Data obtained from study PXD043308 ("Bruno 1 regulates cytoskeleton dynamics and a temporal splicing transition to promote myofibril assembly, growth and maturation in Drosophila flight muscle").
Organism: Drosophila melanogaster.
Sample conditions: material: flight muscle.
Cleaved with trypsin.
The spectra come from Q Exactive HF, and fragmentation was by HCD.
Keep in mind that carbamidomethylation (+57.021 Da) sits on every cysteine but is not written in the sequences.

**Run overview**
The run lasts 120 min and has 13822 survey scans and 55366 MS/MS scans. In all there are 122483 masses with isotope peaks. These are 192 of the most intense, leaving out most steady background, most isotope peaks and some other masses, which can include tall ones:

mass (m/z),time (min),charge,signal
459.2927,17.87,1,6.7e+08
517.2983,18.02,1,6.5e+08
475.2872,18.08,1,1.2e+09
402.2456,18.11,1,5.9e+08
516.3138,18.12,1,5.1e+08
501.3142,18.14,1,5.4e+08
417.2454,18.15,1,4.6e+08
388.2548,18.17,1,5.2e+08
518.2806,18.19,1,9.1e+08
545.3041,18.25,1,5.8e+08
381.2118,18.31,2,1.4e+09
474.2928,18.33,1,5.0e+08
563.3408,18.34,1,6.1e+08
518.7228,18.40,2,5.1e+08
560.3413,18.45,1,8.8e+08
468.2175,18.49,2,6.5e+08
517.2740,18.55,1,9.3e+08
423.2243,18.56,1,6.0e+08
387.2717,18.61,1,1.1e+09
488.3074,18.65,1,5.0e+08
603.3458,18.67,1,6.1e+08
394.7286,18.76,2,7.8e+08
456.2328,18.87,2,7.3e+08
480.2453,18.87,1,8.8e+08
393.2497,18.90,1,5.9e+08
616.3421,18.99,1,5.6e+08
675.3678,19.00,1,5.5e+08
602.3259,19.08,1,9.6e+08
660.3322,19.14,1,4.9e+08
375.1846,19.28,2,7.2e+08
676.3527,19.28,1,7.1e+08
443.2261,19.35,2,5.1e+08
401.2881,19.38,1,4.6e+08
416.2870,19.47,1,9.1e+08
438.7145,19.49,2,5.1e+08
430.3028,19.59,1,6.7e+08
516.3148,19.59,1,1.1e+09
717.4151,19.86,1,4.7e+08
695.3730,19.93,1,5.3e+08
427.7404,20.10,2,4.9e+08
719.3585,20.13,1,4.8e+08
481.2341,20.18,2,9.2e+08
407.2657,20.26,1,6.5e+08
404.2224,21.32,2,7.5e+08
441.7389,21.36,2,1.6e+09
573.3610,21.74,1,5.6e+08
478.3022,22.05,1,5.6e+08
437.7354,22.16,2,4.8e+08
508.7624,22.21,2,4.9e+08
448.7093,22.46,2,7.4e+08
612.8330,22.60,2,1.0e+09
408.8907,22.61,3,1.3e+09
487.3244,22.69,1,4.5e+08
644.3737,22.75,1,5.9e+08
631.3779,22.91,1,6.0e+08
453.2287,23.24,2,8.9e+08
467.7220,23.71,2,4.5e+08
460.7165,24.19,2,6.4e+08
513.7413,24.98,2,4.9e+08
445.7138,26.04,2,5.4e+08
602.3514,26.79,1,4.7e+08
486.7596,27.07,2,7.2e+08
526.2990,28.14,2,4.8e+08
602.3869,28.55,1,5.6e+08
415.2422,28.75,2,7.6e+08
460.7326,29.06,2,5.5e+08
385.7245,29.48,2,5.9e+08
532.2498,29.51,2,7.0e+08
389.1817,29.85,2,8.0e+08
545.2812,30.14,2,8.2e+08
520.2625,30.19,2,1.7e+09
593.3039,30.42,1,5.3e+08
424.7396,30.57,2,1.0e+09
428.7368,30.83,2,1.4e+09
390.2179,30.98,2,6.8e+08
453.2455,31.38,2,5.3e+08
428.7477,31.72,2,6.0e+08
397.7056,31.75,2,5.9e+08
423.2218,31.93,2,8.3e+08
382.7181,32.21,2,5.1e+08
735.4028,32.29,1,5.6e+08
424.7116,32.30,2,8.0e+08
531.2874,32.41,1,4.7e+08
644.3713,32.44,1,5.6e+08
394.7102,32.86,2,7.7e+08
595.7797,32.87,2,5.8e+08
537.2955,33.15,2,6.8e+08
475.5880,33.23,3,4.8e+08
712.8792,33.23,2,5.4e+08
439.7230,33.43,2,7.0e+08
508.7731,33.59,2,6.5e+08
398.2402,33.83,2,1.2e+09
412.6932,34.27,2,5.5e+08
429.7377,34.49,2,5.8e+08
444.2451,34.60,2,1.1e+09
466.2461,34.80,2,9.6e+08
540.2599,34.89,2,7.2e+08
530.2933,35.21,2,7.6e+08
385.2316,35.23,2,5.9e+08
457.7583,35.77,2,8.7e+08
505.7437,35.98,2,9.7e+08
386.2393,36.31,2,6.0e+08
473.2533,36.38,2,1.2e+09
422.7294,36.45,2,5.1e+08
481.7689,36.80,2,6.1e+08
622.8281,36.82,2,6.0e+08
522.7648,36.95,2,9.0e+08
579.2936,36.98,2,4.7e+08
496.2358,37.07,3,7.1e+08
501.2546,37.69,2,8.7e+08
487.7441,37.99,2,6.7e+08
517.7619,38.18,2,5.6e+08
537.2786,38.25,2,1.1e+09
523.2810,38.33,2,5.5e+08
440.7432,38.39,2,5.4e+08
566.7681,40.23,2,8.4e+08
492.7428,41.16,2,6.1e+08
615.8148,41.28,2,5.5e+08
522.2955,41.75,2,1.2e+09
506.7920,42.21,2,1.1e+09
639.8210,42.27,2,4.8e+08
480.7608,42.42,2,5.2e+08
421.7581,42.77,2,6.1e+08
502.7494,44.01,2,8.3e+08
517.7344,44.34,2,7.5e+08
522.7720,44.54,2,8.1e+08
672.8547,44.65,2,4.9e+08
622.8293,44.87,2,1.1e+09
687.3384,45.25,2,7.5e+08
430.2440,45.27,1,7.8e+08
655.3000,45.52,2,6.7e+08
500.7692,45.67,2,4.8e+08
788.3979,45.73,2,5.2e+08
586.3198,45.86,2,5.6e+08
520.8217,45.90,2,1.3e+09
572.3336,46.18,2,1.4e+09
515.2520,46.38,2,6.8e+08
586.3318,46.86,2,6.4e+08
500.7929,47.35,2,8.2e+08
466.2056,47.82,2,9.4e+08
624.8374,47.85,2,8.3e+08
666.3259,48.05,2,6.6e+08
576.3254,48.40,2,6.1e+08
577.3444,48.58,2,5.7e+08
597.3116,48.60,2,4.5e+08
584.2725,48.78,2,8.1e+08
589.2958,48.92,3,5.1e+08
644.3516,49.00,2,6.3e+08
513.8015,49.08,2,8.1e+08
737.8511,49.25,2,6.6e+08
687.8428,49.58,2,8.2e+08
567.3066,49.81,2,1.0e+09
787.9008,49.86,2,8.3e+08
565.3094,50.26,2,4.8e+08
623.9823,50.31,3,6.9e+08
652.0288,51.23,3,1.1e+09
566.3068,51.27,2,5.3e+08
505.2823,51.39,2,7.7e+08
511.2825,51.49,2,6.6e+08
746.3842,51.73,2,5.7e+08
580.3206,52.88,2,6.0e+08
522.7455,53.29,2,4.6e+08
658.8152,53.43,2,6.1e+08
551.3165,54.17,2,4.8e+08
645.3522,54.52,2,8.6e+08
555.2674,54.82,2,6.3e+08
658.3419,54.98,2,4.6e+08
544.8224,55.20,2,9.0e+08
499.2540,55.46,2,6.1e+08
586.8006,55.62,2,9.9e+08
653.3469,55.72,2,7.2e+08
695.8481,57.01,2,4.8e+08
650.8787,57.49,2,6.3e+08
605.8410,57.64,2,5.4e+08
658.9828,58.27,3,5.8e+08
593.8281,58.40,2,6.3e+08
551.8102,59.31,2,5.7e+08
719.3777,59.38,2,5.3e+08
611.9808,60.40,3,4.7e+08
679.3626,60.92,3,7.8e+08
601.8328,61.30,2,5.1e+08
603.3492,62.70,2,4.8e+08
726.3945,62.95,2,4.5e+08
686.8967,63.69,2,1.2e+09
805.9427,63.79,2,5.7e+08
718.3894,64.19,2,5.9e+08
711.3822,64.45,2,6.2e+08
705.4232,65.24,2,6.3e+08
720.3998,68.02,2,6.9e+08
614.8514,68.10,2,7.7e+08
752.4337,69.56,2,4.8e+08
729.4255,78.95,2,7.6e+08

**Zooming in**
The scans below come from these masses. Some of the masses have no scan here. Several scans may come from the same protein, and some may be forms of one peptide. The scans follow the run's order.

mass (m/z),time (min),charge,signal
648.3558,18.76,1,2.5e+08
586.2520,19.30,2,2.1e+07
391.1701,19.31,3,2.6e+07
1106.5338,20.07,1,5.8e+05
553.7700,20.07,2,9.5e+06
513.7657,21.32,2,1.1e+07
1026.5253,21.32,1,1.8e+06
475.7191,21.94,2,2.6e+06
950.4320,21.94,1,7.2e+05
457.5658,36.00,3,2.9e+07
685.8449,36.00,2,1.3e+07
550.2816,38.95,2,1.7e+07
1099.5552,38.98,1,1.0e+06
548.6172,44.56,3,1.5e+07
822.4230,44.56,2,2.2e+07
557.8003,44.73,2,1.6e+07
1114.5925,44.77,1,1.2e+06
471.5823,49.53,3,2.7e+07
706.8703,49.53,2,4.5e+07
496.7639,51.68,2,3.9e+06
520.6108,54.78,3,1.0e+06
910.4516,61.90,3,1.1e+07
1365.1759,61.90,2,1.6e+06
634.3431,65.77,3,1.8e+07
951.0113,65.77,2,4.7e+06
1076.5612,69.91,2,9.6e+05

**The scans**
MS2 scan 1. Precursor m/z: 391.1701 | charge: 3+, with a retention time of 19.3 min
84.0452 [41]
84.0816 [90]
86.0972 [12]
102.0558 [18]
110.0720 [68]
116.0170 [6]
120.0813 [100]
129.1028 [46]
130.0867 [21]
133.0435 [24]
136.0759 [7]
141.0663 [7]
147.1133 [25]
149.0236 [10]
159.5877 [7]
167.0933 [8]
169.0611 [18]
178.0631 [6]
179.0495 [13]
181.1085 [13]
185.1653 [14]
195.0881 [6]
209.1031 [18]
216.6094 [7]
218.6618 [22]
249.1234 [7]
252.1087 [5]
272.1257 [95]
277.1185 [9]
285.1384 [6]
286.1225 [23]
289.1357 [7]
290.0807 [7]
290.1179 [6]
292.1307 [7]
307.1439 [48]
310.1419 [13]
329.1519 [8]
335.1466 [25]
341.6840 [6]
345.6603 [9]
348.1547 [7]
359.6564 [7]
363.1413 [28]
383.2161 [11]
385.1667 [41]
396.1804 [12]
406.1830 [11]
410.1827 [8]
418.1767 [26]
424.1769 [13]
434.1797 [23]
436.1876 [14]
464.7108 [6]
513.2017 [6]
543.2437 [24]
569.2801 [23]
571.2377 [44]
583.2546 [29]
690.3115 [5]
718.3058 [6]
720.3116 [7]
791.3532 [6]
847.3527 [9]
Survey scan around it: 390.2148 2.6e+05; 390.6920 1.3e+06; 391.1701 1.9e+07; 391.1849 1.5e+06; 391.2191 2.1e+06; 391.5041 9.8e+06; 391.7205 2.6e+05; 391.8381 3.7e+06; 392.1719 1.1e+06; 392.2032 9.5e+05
Proposed peptide: EGGHAHFECK (99%)
Protein: Titin (sls, Q9I7U4)
Ion assignments:
m/z 147.11: y1
m/z 307.14: y2
m/z 436.19: y3
m/z 583.25: y4
m/z 292.13: y4++
m/z 720.31: y5
m/z 791.35: y6
m/z 396.18: y6++
m/z 464.71: y7++
m/z 310.14: y7+++
m/z 329.15: y8+++
m/z 348.15: y9+++
m/z 513.20: b9++
m/z 129.10: y1-H2O
m/z 130.09: y1-NH3
m/z 289.14: y2-H2O
m/z 290.12: y2-NH3
m/z 418.18: y3-H2O
m/z 169.06: b2-H2O
m/z 363.14: b4-H2O
m/z 434.18: b5-H2O
m/z 571.24: b6-H2O
m/z 286.12: b6-H2O++
m/z 718.31: b7-H2O
m/z 359.66: b7-H2O++
m/z 847.35: b8-H2O
m/z 424.18: b8-H2O++
m/z 102.06: a1
m/z 385.17: p-H2O+++
m/z 167.09: internal GH-CO
m/z 181.11: internal HA-CO
m/z 195.09: internal GH
m/z 209.10: internal HA
m/z 249.12: internal FE-CO
m/z 252.11: internal GGH
m/z 277.12: internal FE
m/z 290.08: internal EC
m/z 84.05: imm. E-H2O
m/z 84.08: imm. K-NH3
m/z 110.07: imm. H
m/z 120.08: imm. F
m/z 133.04: imm. C(cam)

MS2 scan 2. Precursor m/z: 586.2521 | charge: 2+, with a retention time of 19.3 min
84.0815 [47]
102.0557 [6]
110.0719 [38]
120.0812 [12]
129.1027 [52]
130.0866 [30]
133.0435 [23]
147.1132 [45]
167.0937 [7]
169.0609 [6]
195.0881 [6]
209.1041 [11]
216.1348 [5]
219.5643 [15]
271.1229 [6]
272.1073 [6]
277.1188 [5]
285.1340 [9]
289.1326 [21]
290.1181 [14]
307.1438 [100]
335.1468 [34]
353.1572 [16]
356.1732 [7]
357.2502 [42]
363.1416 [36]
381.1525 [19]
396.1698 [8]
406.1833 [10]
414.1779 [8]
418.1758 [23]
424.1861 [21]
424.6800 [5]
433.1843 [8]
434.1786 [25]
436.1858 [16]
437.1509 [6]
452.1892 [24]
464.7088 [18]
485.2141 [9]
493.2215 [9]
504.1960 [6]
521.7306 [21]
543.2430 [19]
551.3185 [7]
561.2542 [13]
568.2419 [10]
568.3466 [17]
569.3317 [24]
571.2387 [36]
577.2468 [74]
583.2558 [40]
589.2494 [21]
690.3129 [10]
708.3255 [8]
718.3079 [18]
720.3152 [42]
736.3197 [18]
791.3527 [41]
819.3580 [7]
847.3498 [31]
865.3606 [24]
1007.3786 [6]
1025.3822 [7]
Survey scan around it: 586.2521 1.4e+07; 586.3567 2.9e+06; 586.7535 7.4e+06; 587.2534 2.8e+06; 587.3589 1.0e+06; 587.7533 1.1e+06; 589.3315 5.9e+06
The same neutral mass as scan 1, at another charge and at about the same time. Recurring here: scan 1's y1, y2, y3, y4, y5, y6 and y7++.
Proposed peptide: EGGHAHFECK (99%)
Protein: Titin (sls, Q9I7U4)
Ion assignments:
m/z 147.11: y1
m/z 307.14: y2
m/z 436.19: y3
m/z 583.26: y4
m/z 720.32: y5
m/z 791.35: y6
m/z 464.71: y7++
m/z 493.22: y8++
m/z 521.73: y9++
m/z 381.15: b4
m/z 452.19: b5
m/z 589.25: b6
m/z 736.32: b7
m/z 865.36: b8
m/z 433.18: b8++
m/z 1025.38: b9
m/z 129.10: y1-H2O
m/z 130.09: y1-NH3
m/z 289.13: y2-H2O
m/z 290.12: y2-NH3
m/z 418.18: y3-H2O
m/z 169.06: b2-H2O
m/z 363.14: b4-H2O
m/z 434.18: b5-H2O
m/z 571.24: b6-H2O
m/z 718.31: b7-H2O
m/z 847.35: b8-H2O
m/z 1007.38: b9-H2O
m/z 504.20: b9-H2O++
m/z 102.06: a1
m/z 353.16: a4
m/z 561.25: a6
m/z 708.33: a7
m/z 577.25: p-H2O++
m/z 167.09: internal GH-CO
m/z 195.09: internal GH
m/z 209.10: internal HA
m/z 277.12: internal FE
m/z 285.13: internal HF
m/z 356.17: internal AHF
m/z 396.17: internal HFE-H2O
m/z 414.18: internal HFE
m/z 437.15: internal FEC
m/z 485.21: internal AHFE
m/z 84.08: imm. K-NH3
m/z 110.07: imm. H
m/z 120.08: imm. F
m/z 133.04: imm. C(cam)

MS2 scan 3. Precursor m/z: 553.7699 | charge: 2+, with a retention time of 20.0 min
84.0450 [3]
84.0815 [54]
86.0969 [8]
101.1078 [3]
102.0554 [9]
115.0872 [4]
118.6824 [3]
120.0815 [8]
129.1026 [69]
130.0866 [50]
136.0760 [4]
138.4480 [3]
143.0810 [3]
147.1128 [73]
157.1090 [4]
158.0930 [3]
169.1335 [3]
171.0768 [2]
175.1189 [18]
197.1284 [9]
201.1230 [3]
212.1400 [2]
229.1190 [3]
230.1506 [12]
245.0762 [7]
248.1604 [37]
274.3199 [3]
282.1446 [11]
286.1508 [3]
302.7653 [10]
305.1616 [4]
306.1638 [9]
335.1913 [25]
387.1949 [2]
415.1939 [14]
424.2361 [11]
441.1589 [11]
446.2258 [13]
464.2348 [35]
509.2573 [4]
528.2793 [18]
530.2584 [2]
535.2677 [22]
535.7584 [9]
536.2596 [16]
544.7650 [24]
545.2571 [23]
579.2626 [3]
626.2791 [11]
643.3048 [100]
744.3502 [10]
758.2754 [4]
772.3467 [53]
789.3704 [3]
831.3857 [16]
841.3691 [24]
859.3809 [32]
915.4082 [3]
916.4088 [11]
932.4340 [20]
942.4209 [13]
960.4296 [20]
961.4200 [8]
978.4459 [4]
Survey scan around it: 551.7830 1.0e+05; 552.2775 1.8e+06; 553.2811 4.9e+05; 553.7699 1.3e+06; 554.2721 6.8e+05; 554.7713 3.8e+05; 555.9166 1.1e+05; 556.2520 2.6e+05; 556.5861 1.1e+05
Proposed peptide: REEIDESTK (99%)
Protein: Titin (sls, Q9I7U4)
Ion assignments:
m/z 147.11: y1
m/z 248.16: y2
m/z 335.19: y3
m/z 464.23: y4
m/z 579.26: y5
m/z 286.15: b2
m/z 415.19: b3
m/z 528.28: b4
m/z 643.30: b5
m/z 772.35: b6
m/z 859.38: b7
m/z 960.43: b8
m/z 129.10: y1-H2O
m/z 130.09: y1-NH3
m/z 230.15: y2-H2O
m/z 446.23: y4-H2O
m/z 626.28: b5-NH3
m/z 841.37: b7-H2O
m/z 942.42: b8-H2O
m/z 387.19: a3
m/z 744.35: a6
m/z 831.39: a7
m/z 932.43: a8
m/z 544.77: p-H2O++
m/z 545.26: p-NH3++
m/z 201.12: internal ID-CO
m/z 229.12: internal ID
m/z 245.08: internal DE
m/z 84.05: imm. E-H2O
m/z 84.08: imm. K-NH3
m/z 86.10: imm. L/I
m/z 101.11: imm. K
m/z 102.06: imm. E

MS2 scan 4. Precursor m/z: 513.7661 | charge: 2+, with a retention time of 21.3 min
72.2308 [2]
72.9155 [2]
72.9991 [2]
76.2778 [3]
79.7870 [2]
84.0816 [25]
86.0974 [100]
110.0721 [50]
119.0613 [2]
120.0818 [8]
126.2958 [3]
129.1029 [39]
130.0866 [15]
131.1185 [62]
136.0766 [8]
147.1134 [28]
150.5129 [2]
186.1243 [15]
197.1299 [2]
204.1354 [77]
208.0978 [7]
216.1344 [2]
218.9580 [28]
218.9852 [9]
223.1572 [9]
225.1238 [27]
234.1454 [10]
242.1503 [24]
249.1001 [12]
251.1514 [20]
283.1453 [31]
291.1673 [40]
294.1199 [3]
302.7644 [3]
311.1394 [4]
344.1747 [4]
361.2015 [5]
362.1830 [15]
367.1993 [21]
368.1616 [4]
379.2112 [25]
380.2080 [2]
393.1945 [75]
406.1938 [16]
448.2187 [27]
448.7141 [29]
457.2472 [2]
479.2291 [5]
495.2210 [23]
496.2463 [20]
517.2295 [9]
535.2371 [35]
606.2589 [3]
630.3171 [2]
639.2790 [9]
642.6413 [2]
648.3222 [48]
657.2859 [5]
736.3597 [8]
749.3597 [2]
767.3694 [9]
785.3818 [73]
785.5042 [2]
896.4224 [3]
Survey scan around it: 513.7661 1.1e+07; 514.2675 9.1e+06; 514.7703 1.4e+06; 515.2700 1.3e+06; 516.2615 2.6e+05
Proposed peptide: LQHLEDGSK (99%)
Protein: Titin (sls, Q9I7U4)
Ion assignments:
m/z 147.11: y1
m/z 234.15: y2
m/z 291.17: y3
m/z 406.19: y4
m/z 535.24: y5
m/z 648.32: y6
m/z 785.38: y7
m/z 393.19: y7++
m/z 242.15: b2
m/z 379.21: b3
m/z 736.36: b6
m/z 129.10: y1-H2O
m/z 130.09: y1-NH3
m/z 216.13: y2-H2O
m/z 517.23: y5-H2O
m/z 630.32: y6-H2O
m/z 767.37: y7-H2O
m/z 896.42: y8-NH3
m/z 448.22: y8-H2O++
m/z 448.71: y8-NH3++
m/z 225.12: b2-NH3
m/z 361.20: b3-H2O
m/z 362.18: b3-NH3
m/z 223.16: internal HL-CO
m/z 251.15: internal HL
m/z 495.22: internal HLED
m/z 84.08: imm. K-NH3
m/z 86.10: imm. L/I
m/z 110.07: imm. H

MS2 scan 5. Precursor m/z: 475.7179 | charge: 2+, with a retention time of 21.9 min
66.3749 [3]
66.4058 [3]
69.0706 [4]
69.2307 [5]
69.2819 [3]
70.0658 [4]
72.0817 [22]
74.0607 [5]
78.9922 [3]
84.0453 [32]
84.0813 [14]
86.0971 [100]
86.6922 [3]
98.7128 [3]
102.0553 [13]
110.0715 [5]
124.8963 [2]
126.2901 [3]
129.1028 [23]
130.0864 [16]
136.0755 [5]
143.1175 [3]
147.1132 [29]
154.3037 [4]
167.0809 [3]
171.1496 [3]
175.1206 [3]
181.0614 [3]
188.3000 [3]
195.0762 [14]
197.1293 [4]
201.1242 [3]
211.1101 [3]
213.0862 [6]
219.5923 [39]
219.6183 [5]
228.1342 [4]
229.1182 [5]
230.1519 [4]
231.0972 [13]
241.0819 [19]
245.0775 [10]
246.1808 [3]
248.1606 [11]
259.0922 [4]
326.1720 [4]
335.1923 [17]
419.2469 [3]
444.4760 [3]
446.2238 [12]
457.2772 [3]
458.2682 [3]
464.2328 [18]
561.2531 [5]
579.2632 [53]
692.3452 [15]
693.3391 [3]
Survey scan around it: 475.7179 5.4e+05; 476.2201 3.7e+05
Relative to scan 3, this peptide measures about 156.10 Da lighter. The peaks in common include that scan's y1, y2, y3, y4 and y5. Shifted by that mass: that scan's b3 to 259.09 (b2 here).
Proposed peptide: EEIDESTK (99%)
Protein: Titin (sls, Q9I7U4)
Ion assignments:
m/z 147.11: y1
m/z 248.16: y2
m/z 335.19: y3
m/z 464.23: y4
m/z 579.26: y5
m/z 692.35: y6
m/z 259.09: b2
m/z 129.10: y1-H2O
m/z 130.09: y1-NH3
m/z 230.15: y2-H2O
m/z 446.22: y4-H2O
m/z 561.25: y5-H2O
m/z 241.08: b2-H2O
m/z 102.06: a1
m/z 231.10: a2
m/z 201.12: internal ID-CO
m/z 229.12: internal ID
m/z 245.08: internal DE
m/z 74.06: imm. T
m/z 84.05: imm. E-H2O
m/z 84.08: imm. K-NH3
m/z 86.10: imm. L/I

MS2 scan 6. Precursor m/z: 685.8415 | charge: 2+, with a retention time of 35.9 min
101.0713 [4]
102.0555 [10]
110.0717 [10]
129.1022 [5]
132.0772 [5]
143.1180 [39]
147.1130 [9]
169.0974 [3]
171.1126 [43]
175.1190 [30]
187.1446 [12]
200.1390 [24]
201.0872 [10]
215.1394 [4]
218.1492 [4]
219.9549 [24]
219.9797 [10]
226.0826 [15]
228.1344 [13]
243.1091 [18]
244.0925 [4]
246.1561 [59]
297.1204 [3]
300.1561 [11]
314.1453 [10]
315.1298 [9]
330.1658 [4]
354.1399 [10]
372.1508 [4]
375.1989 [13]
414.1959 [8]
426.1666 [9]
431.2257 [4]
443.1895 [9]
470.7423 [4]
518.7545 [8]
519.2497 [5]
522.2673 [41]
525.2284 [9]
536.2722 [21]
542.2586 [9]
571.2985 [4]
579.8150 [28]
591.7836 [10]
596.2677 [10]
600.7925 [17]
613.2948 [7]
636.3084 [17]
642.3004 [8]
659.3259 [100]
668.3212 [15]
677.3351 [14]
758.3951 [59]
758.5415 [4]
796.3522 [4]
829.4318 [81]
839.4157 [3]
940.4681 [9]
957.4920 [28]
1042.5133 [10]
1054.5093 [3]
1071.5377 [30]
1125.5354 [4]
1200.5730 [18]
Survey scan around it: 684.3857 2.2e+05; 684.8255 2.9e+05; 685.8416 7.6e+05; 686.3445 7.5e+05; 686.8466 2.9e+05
Proposed peptide: VAENQAVHFEAR (99%)
Protein: Titin (sls, Q9I7U4)
Ion assignments:
m/z 175.12: y1
m/z 246.16: y2
m/z 375.20: y3
m/z 522.27: y4
m/z 659.33: y5
m/z 758.40: y6
m/z 829.43: y7
m/z 957.49: y8
m/z 1071.54: y9
m/z 536.27: y9++
m/z 1200.57: y10
m/z 600.79: y10++
m/z 636.31: y11++
m/z 171.11: b2
m/z 300.16: b3
m/z 414.20: b4
m/z 542.26: b5
m/z 613.29: b6
m/z 1125.54: b10
m/z 642.30: y5-NH3
m/z 940.47: y8-NH3
m/z 1054.51: y9-NH3
m/z 591.78: y10-H2O++
m/z 525.23: b5-NH3
m/z 596.27: b6-NH3
m/z 143.12: a2
m/z 677.34: p-NH3++
m/z 201.09: internal AE
m/z 226.08: internal EN-H2O
m/z 243.11: internal NQ
m/z 244.09: internal EN
m/z 297.12: internal AEN-H2O
m/z 314.15: internal NQA
m/z 315.13: internal AEN
m/z 354.14: internal ENQ-H2O
m/z 372.15: internal ENQ
m/z 443.19: internal AENQ
m/z 101.07: imm. Q
m/z 102.06: imm. E
m/z 110.07: imm. H

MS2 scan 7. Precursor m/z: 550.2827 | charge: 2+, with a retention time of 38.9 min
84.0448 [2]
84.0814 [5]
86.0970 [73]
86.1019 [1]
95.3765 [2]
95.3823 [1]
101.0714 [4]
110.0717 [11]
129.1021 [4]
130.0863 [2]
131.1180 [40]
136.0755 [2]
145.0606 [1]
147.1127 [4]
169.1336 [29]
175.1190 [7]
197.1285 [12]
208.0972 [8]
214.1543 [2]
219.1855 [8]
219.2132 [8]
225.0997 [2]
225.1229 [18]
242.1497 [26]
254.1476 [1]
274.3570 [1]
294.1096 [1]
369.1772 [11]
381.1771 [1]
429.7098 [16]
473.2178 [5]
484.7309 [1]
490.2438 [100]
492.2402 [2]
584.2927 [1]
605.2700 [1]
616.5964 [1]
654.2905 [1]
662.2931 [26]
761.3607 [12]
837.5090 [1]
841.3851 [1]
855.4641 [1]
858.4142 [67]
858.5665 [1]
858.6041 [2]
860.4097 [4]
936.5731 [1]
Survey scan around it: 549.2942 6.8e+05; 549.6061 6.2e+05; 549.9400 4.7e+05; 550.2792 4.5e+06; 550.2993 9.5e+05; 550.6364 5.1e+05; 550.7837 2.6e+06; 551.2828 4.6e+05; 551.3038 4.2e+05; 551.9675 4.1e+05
Proposed peptide: LQPVGDPSMR (99%)
Protein: Titin (sls, Q9I7U4)
Ion assignments:
m/z 175.12: y1
m/z 490.24: y4
m/z 605.27: y5
m/z 662.29: y6
m/z 761.36: y7
m/z 858.41: y8
m/z 429.71: y8++
m/z 242.15: b2
m/z 473.22: y4-NH3
m/z 841.39: y8-NH3
m/z 484.73: y9-H2O++
m/z 225.12: b2-NH3
m/z 214.15: a2
m/z 169.13: internal PV-CO
m/z 197.13: internal PV
m/z 254.15: internal PVG
m/z 369.18: internal PVGD
m/z 84.04: imm. Q-NH3
m/z 86.10: imm. L/I
m/z 101.07: imm. Q

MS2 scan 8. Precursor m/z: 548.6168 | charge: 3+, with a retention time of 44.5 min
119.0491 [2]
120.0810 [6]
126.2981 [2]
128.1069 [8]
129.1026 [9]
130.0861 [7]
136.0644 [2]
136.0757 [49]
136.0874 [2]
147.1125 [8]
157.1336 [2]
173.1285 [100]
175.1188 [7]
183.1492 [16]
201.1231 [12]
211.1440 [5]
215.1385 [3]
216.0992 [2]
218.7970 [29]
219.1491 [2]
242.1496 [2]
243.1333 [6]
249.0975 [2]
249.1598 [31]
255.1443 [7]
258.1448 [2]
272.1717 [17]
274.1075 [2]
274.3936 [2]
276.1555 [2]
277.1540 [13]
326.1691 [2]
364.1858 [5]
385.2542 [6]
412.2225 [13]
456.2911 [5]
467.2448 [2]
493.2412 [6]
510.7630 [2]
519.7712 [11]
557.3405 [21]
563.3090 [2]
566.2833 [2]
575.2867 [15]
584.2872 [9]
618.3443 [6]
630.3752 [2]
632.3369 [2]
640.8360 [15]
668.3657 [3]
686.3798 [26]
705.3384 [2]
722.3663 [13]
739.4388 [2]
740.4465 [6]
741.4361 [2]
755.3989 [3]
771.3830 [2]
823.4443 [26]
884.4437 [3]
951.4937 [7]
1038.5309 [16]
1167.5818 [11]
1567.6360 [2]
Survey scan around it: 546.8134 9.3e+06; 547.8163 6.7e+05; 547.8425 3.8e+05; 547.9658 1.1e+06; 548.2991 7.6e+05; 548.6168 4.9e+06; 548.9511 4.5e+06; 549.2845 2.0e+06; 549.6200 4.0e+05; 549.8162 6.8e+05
Proposed peptide: SIYLESQHETALPR (99%)
Protein: Titin (sls, Q9I7U4)
Ion assignments:
m/z 175.12: y1
m/z 272.17: y2
m/z 385.25: y3
m/z 456.29: y4
m/z 557.34: y5
m/z 686.38: y6
m/z 823.44: y7
m/z 412.22: y7++
m/z 951.49: y8
m/z 1038.53: y9
m/z 519.77: y9++
m/z 1167.58: y10
m/z 584.29: y10++
m/z 640.84: y11++
m/z 722.37: y12++
m/z 201.12: b2
m/z 364.19: b3
m/z 255.14: y2-NH3
m/z 668.37: y6-H2O
m/z 467.24: y8-H2O++
m/z 510.76: y9-H2O++
m/z 575.29: y10-H2O++
m/z 173.13: a2
m/z 183.15: internal LP-CO
m/z 211.14: internal LP
m/z 215.14: internal LE-CO
m/z 216.10: internal SQ
m/z 243.13: internal LE
m/z 249.16: internal IY-CO
m/z 277.15: internal IY
m/z 136.08: imm. Y

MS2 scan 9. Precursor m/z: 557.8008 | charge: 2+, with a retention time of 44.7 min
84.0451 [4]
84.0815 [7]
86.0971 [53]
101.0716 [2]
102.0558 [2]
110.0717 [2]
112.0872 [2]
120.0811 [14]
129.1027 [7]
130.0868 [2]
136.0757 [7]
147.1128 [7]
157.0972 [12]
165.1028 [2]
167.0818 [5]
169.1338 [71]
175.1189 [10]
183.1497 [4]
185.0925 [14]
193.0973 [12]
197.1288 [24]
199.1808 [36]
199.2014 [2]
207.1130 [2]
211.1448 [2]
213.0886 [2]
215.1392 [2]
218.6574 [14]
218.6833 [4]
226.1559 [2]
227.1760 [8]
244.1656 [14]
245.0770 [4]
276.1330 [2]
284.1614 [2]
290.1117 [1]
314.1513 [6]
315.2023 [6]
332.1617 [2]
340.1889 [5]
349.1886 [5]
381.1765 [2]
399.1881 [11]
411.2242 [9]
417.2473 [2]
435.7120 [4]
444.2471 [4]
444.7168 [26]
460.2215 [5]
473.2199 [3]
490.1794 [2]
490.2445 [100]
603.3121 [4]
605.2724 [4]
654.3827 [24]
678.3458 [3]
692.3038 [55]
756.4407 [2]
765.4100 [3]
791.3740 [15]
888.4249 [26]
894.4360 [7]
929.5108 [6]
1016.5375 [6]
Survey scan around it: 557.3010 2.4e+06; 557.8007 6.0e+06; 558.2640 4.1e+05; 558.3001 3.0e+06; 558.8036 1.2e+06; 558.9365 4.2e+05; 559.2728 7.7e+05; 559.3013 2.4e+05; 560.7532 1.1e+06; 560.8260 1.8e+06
Proposed peptide: LIPVSDPSMR (98%)
Protein: Titin (sls, Q9I7U4)
Ion assignments:
m/z 175.12: y1
m/z 490.24: y4
m/z 605.27: y5
m/z 692.30: y6
m/z 791.37: y7
m/z 888.42: y8
m/z 444.72: y8++
m/z 227.18: b2
m/z 473.22: y4-NH3
m/z 435.71: y8-H2O++
m/z 199.18: a2
m/z 157.10: internal PS-CO
m/z 167.08: internal PS-H2O
m/z 169.13: internal PV-CO
m/z 183.15: internal IP-CO
m/z 185.09: internal PS
m/z 197.13: internal PV
m/z 211.14: internal IP
m/z 213.09: internal DP
m/z 284.16: internal PVS
m/z 399.19: internal PVSD
m/z 86.10: imm. L/I
m/z 112.09: imm. R-NH3

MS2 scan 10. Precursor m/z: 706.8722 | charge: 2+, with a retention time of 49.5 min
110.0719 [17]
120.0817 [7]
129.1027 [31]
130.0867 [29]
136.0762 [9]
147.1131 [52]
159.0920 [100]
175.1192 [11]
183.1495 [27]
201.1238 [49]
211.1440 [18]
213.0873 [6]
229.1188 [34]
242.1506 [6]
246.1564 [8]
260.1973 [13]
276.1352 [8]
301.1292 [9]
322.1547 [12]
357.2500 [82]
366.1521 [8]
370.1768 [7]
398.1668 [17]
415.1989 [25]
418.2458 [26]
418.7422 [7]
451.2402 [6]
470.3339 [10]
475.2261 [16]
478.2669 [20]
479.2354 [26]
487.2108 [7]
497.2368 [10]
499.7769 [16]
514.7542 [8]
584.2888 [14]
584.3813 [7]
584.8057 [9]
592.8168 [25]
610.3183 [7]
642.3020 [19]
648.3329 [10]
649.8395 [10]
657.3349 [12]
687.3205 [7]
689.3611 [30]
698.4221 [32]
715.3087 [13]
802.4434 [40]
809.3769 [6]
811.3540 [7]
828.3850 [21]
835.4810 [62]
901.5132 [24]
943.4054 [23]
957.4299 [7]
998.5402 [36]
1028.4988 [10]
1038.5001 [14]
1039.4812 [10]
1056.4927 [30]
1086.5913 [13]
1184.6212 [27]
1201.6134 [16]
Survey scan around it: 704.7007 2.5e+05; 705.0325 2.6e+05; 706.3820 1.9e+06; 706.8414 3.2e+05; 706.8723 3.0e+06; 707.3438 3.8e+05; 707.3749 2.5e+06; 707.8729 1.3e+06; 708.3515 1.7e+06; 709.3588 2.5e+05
Proposed peptide: VEWYHNNLPLK (99%)
Protein: Titin (sls, Q9I7U4)
Ion assignments:
m/z 147.11: y1
m/z 260.20: y2
m/z 357.25: y3
m/z 470.33: y4
m/z 584.38: y5
m/z 698.42: y6
m/z 835.48: y7
m/z 418.25: y7++
m/z 998.54: y8
m/z 499.78: y8++
m/z 1184.62: y9
m/z 592.82: y9++
m/z 657.33: y10++
m/z 229.12: b2
m/z 415.20: b3
m/z 943.41: b7
m/z 1056.49: b8
m/z 129.10: y1-H2O
m/z 130.09: y1-NH3
m/z 648.33: y10-H2O++
m/z 811.35: b6-H2O
m/z 201.12: a2
m/z 1028.50: a8
m/z 183.15: internal LP-CO
m/z 211.14: internal LP
m/z 301.13: internal YH
m/z 366.15: internal HNN
m/z 479.24: internal HNNL
m/z 487.21: internal WYH
m/z 110.07: imm. H
m/z 136.08: imm. Y
m/z 159.09: imm. W

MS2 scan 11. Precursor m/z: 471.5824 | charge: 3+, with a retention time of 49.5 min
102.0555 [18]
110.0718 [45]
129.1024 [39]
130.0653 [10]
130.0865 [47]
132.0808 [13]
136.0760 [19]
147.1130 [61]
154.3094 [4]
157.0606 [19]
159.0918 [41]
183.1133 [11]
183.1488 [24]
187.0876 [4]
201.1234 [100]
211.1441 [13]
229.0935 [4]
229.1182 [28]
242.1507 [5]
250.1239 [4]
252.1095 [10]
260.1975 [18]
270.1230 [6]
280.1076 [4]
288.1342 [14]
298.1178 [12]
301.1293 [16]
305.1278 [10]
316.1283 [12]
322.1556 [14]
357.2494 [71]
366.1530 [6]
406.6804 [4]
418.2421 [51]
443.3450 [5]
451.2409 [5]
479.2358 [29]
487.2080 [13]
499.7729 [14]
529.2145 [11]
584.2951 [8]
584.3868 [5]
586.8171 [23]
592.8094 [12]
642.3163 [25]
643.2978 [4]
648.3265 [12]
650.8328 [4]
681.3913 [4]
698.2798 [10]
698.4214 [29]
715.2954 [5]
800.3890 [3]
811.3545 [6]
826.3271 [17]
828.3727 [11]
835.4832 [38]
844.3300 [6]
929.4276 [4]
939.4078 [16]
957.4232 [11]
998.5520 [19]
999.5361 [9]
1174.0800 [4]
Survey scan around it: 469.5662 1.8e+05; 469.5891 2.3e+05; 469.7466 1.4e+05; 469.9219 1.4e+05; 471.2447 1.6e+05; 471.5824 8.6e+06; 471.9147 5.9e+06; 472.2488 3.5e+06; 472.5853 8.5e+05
Same neutral mass as scan 10, at another charge and at about the same time. The peaks in common include that scan's y3, y5, y6, y7, y7++, y8, y8++ and y9++.
Proposed peptide: VEWYHNNLPLK (99%)
Protein: Titin (sls, Q9I7U4)
Ion assignments:
m/z 147.11: y1
m/z 260.20: y2
m/z 357.25: y3
m/z 584.39: y5
m/z 698.42: y6
m/z 835.48: y7
m/z 418.24: y7++
m/z 998.55: y8
m/z 499.77: y8++
m/z 592.81: y9++
m/z 229.12: b2
m/z 129.10: y1-H2O
m/z 130.09: y1-NH3
m/z 681.39: y6-NH3
m/z 584.30: y9-NH3++
m/z 648.33: y10-H2O++
m/z 811.35: b6-H2O
m/z 201.12: a2
m/z 183.15: internal LP-CO
m/z 211.14: internal LP
m/z 229.09: internal NN
m/z 252.11: internal HN
m/z 288.13: internal EW-CO
m/z 298.12: internal EW-H2O
m/z 301.13: internal YH
m/z 316.13: internal EW
m/z 366.15: internal HNN
m/z 479.24: internal HNNL
m/z 487.21: internal WYH
m/z 529.21: internal YHNN
m/z 102.06: imm. E
m/z 110.07: imm. H
m/z 136.08: imm. Y
m/z 159.09: imm. W

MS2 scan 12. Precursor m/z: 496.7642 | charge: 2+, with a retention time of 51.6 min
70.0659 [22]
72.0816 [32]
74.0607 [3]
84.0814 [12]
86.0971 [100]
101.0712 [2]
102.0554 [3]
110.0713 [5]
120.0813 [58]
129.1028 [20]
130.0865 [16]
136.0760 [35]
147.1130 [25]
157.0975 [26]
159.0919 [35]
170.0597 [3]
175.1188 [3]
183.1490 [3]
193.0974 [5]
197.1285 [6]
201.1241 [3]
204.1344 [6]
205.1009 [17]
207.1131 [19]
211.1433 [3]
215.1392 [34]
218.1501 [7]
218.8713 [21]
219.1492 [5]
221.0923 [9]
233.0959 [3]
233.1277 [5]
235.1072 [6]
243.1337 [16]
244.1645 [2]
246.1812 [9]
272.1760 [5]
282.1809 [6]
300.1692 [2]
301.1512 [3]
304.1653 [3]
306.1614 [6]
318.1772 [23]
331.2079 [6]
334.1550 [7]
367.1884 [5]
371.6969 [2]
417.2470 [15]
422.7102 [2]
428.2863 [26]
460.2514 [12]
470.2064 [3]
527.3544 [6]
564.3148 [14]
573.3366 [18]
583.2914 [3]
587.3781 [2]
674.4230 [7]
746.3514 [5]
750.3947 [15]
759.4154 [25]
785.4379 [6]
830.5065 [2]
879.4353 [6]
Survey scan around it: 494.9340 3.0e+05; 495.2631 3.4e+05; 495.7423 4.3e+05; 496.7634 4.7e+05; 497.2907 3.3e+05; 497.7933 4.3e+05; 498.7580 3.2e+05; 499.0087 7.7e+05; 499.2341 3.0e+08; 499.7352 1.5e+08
Proposed peptide: IEWFVNGK (99%)
Protein: Titin (sls, Q9I7U4)
Ion assignments:
m/z 147.11: y1
m/z 204.13: y2
m/z 318.18: y3
m/z 417.25: y4
m/z 564.31: y5
m/z 750.39: y6
m/z 879.44: y7
m/z 243.13: b2
m/z 129.10: y1-H2O
m/z 130.09: y1-NH3
m/z 300.17: y3-H2O
m/z 301.15: y3-NH3
m/z 367.19: y6-NH3++
m/z 215.14: a2
m/z 306.16: internal WF-CO
m/z 334.16: internal WF
m/z 72.08: imm. V
m/z 84.08: imm. K-NH3
m/z 86.10: imm. L/I
m/z 102.06: imm. E
m/z 120.08: imm. F
m/z 159.09: imm. W

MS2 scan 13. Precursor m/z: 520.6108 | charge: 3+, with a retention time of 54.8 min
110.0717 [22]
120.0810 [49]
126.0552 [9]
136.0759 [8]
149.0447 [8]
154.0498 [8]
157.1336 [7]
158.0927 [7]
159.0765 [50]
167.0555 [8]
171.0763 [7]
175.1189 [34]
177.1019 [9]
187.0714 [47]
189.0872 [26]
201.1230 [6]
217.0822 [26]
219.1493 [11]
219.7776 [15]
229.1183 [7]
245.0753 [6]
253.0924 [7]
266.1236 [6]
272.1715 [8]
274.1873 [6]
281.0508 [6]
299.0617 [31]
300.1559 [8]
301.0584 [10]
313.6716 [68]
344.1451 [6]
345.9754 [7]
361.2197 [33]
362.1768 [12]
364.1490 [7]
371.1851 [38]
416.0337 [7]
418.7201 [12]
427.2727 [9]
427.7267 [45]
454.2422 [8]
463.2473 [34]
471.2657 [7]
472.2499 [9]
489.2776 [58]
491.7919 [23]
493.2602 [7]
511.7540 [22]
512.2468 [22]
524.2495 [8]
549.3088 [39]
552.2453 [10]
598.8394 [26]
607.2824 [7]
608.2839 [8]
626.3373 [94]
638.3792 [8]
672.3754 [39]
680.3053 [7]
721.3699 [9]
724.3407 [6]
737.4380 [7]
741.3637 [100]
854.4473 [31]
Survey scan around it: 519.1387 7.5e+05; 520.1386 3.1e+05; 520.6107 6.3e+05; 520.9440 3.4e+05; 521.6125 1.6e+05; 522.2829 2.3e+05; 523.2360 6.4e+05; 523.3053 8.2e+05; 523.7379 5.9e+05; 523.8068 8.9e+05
Proposed peptide: SEFVDEVVNIRPR (99%)
Protein: Titin (sls, Q9I7U4)
Ion assignments:
m/z 175.12: y1
m/z 272.17: y2
m/z 427.27: y7++
m/z 491.79: y8++
m/z 549.31: y9++
m/z 598.84: y10++
m/z 672.38: y11++
m/z 217.08: b2
m/z 364.15: b3
m/z 158.09: y1-NH3
m/z 638.38: y5-NH3
m/z 737.44: y6-NH3
m/z 189.09: a2
m/z 344.15: internal VDE
m/z 120.08: imm. F

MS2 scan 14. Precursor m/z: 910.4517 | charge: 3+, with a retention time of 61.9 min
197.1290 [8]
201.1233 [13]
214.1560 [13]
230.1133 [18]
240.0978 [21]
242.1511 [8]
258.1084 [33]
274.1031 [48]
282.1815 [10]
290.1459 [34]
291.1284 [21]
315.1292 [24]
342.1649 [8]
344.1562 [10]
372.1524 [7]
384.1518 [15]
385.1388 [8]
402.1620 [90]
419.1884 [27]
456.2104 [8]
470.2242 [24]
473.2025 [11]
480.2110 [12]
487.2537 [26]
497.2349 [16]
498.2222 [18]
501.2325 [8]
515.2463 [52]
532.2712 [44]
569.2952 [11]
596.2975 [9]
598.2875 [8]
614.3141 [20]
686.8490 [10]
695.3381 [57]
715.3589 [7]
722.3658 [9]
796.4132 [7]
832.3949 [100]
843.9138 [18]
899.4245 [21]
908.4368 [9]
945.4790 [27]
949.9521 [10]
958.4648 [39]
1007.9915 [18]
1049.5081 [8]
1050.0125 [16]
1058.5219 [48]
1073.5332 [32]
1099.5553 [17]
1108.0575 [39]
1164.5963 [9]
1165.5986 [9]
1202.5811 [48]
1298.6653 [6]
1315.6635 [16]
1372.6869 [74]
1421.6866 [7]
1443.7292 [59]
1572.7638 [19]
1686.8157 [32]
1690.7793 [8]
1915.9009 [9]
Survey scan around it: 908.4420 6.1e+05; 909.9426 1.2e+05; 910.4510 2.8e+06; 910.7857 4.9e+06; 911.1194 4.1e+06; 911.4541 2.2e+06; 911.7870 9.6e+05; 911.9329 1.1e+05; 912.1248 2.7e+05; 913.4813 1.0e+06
Proposed peptide: SGEQIVTVTQNEAGLEQIHYLEDR (99%)
Protein: Titin (sls, Q9I7U4)
Ion assignments:
m/z 290.15: y2
m/z 419.19: y3
m/z 532.27: y4
m/z 695.34: y5
m/z 832.39: y6
m/z 945.48: y7
m/z 1073.53: y8
m/z 1202.58: y9
m/z 1315.66: y10
m/z 1372.69: y11
m/z 686.85: y11++
m/z 1443.73: y12
m/z 722.37: y12++
m/z 1572.76: y13
m/z 1686.82: y14
m/z 843.91: y14++
m/z 1915.90: y16
m/z 958.46: y16++
m/z 1007.99: y17++
m/z 1058.52: y18++
m/z 1108.06: y19++
m/z 1164.60: y20++
m/z 274.10: b3
m/z 402.16: b4
m/z 515.25: b5
m/z 614.31: b6
m/z 715.36: b7
m/z 899.42: y15-NH3++
m/z 949.95: y16-NH3++
m/z 1049.51: y18-H2O++
m/z 1050.01: y18-NH3++
m/z 384.15: b4-H2O
m/z 385.14: b4-NH3
m/z 497.23: b5-H2O
m/z 498.22: b5-NH3
m/z 596.30: b6-H2O
m/z 796.41: b8-H2O
m/z 487.25: a5
m/z 201.12: internal VT
m/z 214.16: internal QI-CO
m/z 230.11: internal TQ
m/z 240.10: internal EQ-H2O
m/z 242.15: internal QI
m/z 258.11: internal EQ
m/z 315.13: internal GEQ
m/z 344.16: internal TQN
m/z 372.15: internal QNE
m/z 473.20: internal TQNE

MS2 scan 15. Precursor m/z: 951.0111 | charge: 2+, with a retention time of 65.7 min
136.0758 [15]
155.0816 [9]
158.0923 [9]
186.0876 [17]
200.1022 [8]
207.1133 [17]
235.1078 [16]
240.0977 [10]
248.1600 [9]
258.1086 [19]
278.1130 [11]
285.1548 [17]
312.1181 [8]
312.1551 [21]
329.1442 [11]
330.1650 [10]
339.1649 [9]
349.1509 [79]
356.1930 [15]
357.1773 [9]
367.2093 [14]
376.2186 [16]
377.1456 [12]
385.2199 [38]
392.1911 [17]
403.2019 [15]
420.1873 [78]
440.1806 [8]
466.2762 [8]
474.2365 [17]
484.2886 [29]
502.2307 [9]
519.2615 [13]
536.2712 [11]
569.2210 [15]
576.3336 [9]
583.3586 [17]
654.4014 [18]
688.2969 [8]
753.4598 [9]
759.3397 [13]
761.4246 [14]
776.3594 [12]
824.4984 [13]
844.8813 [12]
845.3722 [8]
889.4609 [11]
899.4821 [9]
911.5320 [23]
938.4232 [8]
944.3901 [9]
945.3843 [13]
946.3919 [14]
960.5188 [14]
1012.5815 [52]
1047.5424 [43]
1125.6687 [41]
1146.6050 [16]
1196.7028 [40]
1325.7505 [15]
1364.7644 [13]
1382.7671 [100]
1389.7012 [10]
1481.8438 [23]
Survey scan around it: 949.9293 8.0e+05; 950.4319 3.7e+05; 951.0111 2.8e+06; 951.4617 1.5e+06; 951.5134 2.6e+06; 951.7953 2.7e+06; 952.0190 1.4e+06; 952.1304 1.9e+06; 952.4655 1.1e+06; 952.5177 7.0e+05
Proposed peptide: AYNAVGEAITSAVAVVHTK (99%)
Protein: Titin (sls, Q9I7U4)
Ion assignments:
m/z 248.16: y2
m/z 385.22: y3
m/z 484.29: y4
m/z 583.36: y5
m/z 654.40: y6
m/z 753.46: y7
m/z 824.50: y8
m/z 911.53: y9
m/z 1012.58: y10
m/z 1125.67: y11
m/z 1196.70: y12
m/z 1325.75: y13
m/z 1382.77: y14
m/z 1481.84: y15
m/z 235.11: b2
m/z 349.15: b3
m/z 420.19: b4
m/z 519.26: b5
m/z 776.36: b8
m/z 367.21: y3-H2O
m/z 466.28: y4-H2O
m/z 1364.76: y14-H2O
m/z 502.23: b5-NH3
m/z 688.30: b7-NH3
m/z 759.34: b8-NH3
m/z 207.11: a2
m/z 392.19: a4
m/z 158.09: internal NA-CO
m/z 186.09: internal NA
m/z 240.10: internal GEA-H2O
m/z 258.11: internal GEA
m/z 278.11: internal YN
m/z 285.15: internal NAV
m/z 357.18: internal AVGE
m/z 136.08: imm. Y
Looks chimeric with: QAEQELADAHEQLNEVSAQNASISAAK/3 at m/z 951.46, with b2 200.10, b3 329.14, y4 376.22, y6 576.33, y10 960.52, y11 1047.54, y14 1389.70

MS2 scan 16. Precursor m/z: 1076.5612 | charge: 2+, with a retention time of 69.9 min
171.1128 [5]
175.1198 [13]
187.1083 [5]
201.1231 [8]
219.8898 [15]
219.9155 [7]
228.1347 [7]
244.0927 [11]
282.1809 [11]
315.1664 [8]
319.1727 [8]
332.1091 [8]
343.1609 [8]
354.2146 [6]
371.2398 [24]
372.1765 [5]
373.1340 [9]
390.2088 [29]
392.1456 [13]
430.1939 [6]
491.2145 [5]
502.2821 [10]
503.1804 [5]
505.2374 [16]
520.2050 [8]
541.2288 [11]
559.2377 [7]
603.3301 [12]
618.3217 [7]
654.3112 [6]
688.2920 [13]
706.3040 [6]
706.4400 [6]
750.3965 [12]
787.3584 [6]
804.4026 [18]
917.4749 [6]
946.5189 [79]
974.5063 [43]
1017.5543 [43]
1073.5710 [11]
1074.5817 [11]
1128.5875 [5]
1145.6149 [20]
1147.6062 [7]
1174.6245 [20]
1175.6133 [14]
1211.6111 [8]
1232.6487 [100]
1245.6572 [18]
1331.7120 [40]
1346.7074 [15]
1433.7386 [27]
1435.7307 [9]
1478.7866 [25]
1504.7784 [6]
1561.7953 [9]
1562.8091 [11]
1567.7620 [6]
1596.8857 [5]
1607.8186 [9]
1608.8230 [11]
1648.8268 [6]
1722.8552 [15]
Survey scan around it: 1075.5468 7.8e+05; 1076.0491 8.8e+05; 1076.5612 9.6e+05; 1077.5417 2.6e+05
Proposed peptide: ISVQDEFVSQAPVFTMPVR as its M+2 isotope (99%)
Protein: Titin (sls, Q9I7U4)
Ion assignments:
m/z 175.12: y1
m/z 371.24: y3
m/z 502.28: y4
m/z 603.33: y5
m/z 750.40: y6
m/z 946.52: y8
m/z 1017.55: y9
m/z 1145.61: y10
m/z 1232.65: y11
m/z 1331.71: y12
m/z 1478.79: y13
m/z 1607.82: y14
m/z 1722.86: y15
m/z 201.12: b2
m/z 1648.83: b15
m/z 354.21: y3-NH3
m/z 1128.59: y10-NH3
m/z 282.18: b3-H2O
m/z 654.31: b6-H2O
m/z 187.11: internal SV
m/z 228.13: internal VQ
m/z 244.09: internal QD
m/z 315.17: internal SVQ
m/z 343.16: internal VQD
m/z 373.13: internal QDE
m/z 392.15: internal DEF
m/z 430.19: internal SVQD
m/z 491.21: internal DEFV
m/z 520.21: internal QDEF
m/z 1608.82: y14 M+1

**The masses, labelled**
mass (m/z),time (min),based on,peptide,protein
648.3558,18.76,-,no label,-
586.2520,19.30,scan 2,EGGHAHFECK,sls
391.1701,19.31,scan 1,EGGHAHFECK,sls
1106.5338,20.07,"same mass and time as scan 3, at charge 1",REEIDESTK,sls
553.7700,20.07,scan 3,REEIDESTK,sls
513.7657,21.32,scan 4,LQHLEDGSK,sls
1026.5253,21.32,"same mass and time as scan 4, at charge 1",LQHLEDGSK,sls
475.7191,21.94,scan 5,EEIDESTK,sls
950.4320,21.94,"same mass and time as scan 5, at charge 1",EEIDESTK,sls
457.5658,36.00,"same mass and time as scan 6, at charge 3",VAENQAVHFEAR,sls
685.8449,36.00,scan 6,VAENQAVHFEAR,sls
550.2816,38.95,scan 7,LQPVGDPSMR,sls
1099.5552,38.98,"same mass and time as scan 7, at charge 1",LQPVGDPSMR,sls
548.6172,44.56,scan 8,SIYLESQHETALPR,sls
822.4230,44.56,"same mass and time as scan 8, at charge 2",SIYLESQHETALPR,sls
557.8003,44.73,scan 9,LIPVSDPSMR,sls
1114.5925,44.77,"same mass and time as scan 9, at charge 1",LIPVSDPSMR,sls
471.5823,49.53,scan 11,VEWYHNNLPLK,sls
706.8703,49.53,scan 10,VEWYHNNLPLK,sls
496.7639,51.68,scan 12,IEWFVNGK,sls
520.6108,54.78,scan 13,SEFVDEVVNIRPR,sls
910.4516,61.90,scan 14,SGEQIVTVTQNEAGLEQIHYLEDR,sls
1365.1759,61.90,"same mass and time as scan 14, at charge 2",SGEQIVTVTQNEAGLEQIHYLEDR,sls
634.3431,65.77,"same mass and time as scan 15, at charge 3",AYNAVGEAITSAVAVVHTK,sls
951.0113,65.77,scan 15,AYNAVGEAITSAVAVVHTK,sls
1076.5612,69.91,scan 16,ISVQDEFVSQAPVFTMPVR as its M+2 isotope,sls

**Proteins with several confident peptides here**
- Scans 1, 2, 3, 4, 5, 6, 7, 8, 9, 10, 11, 12, 13, 14, 15 and 16: 14 peptides of Titin (sls, Q9I7U4). These scans cover residues 1314-1331, 1413-1425, 1438-1447, 1518-1541, 1547-1555, 1581-1601, 1634-1652, 1654-1676, 1680-1698 and 1702-1713 of its 18141 residues.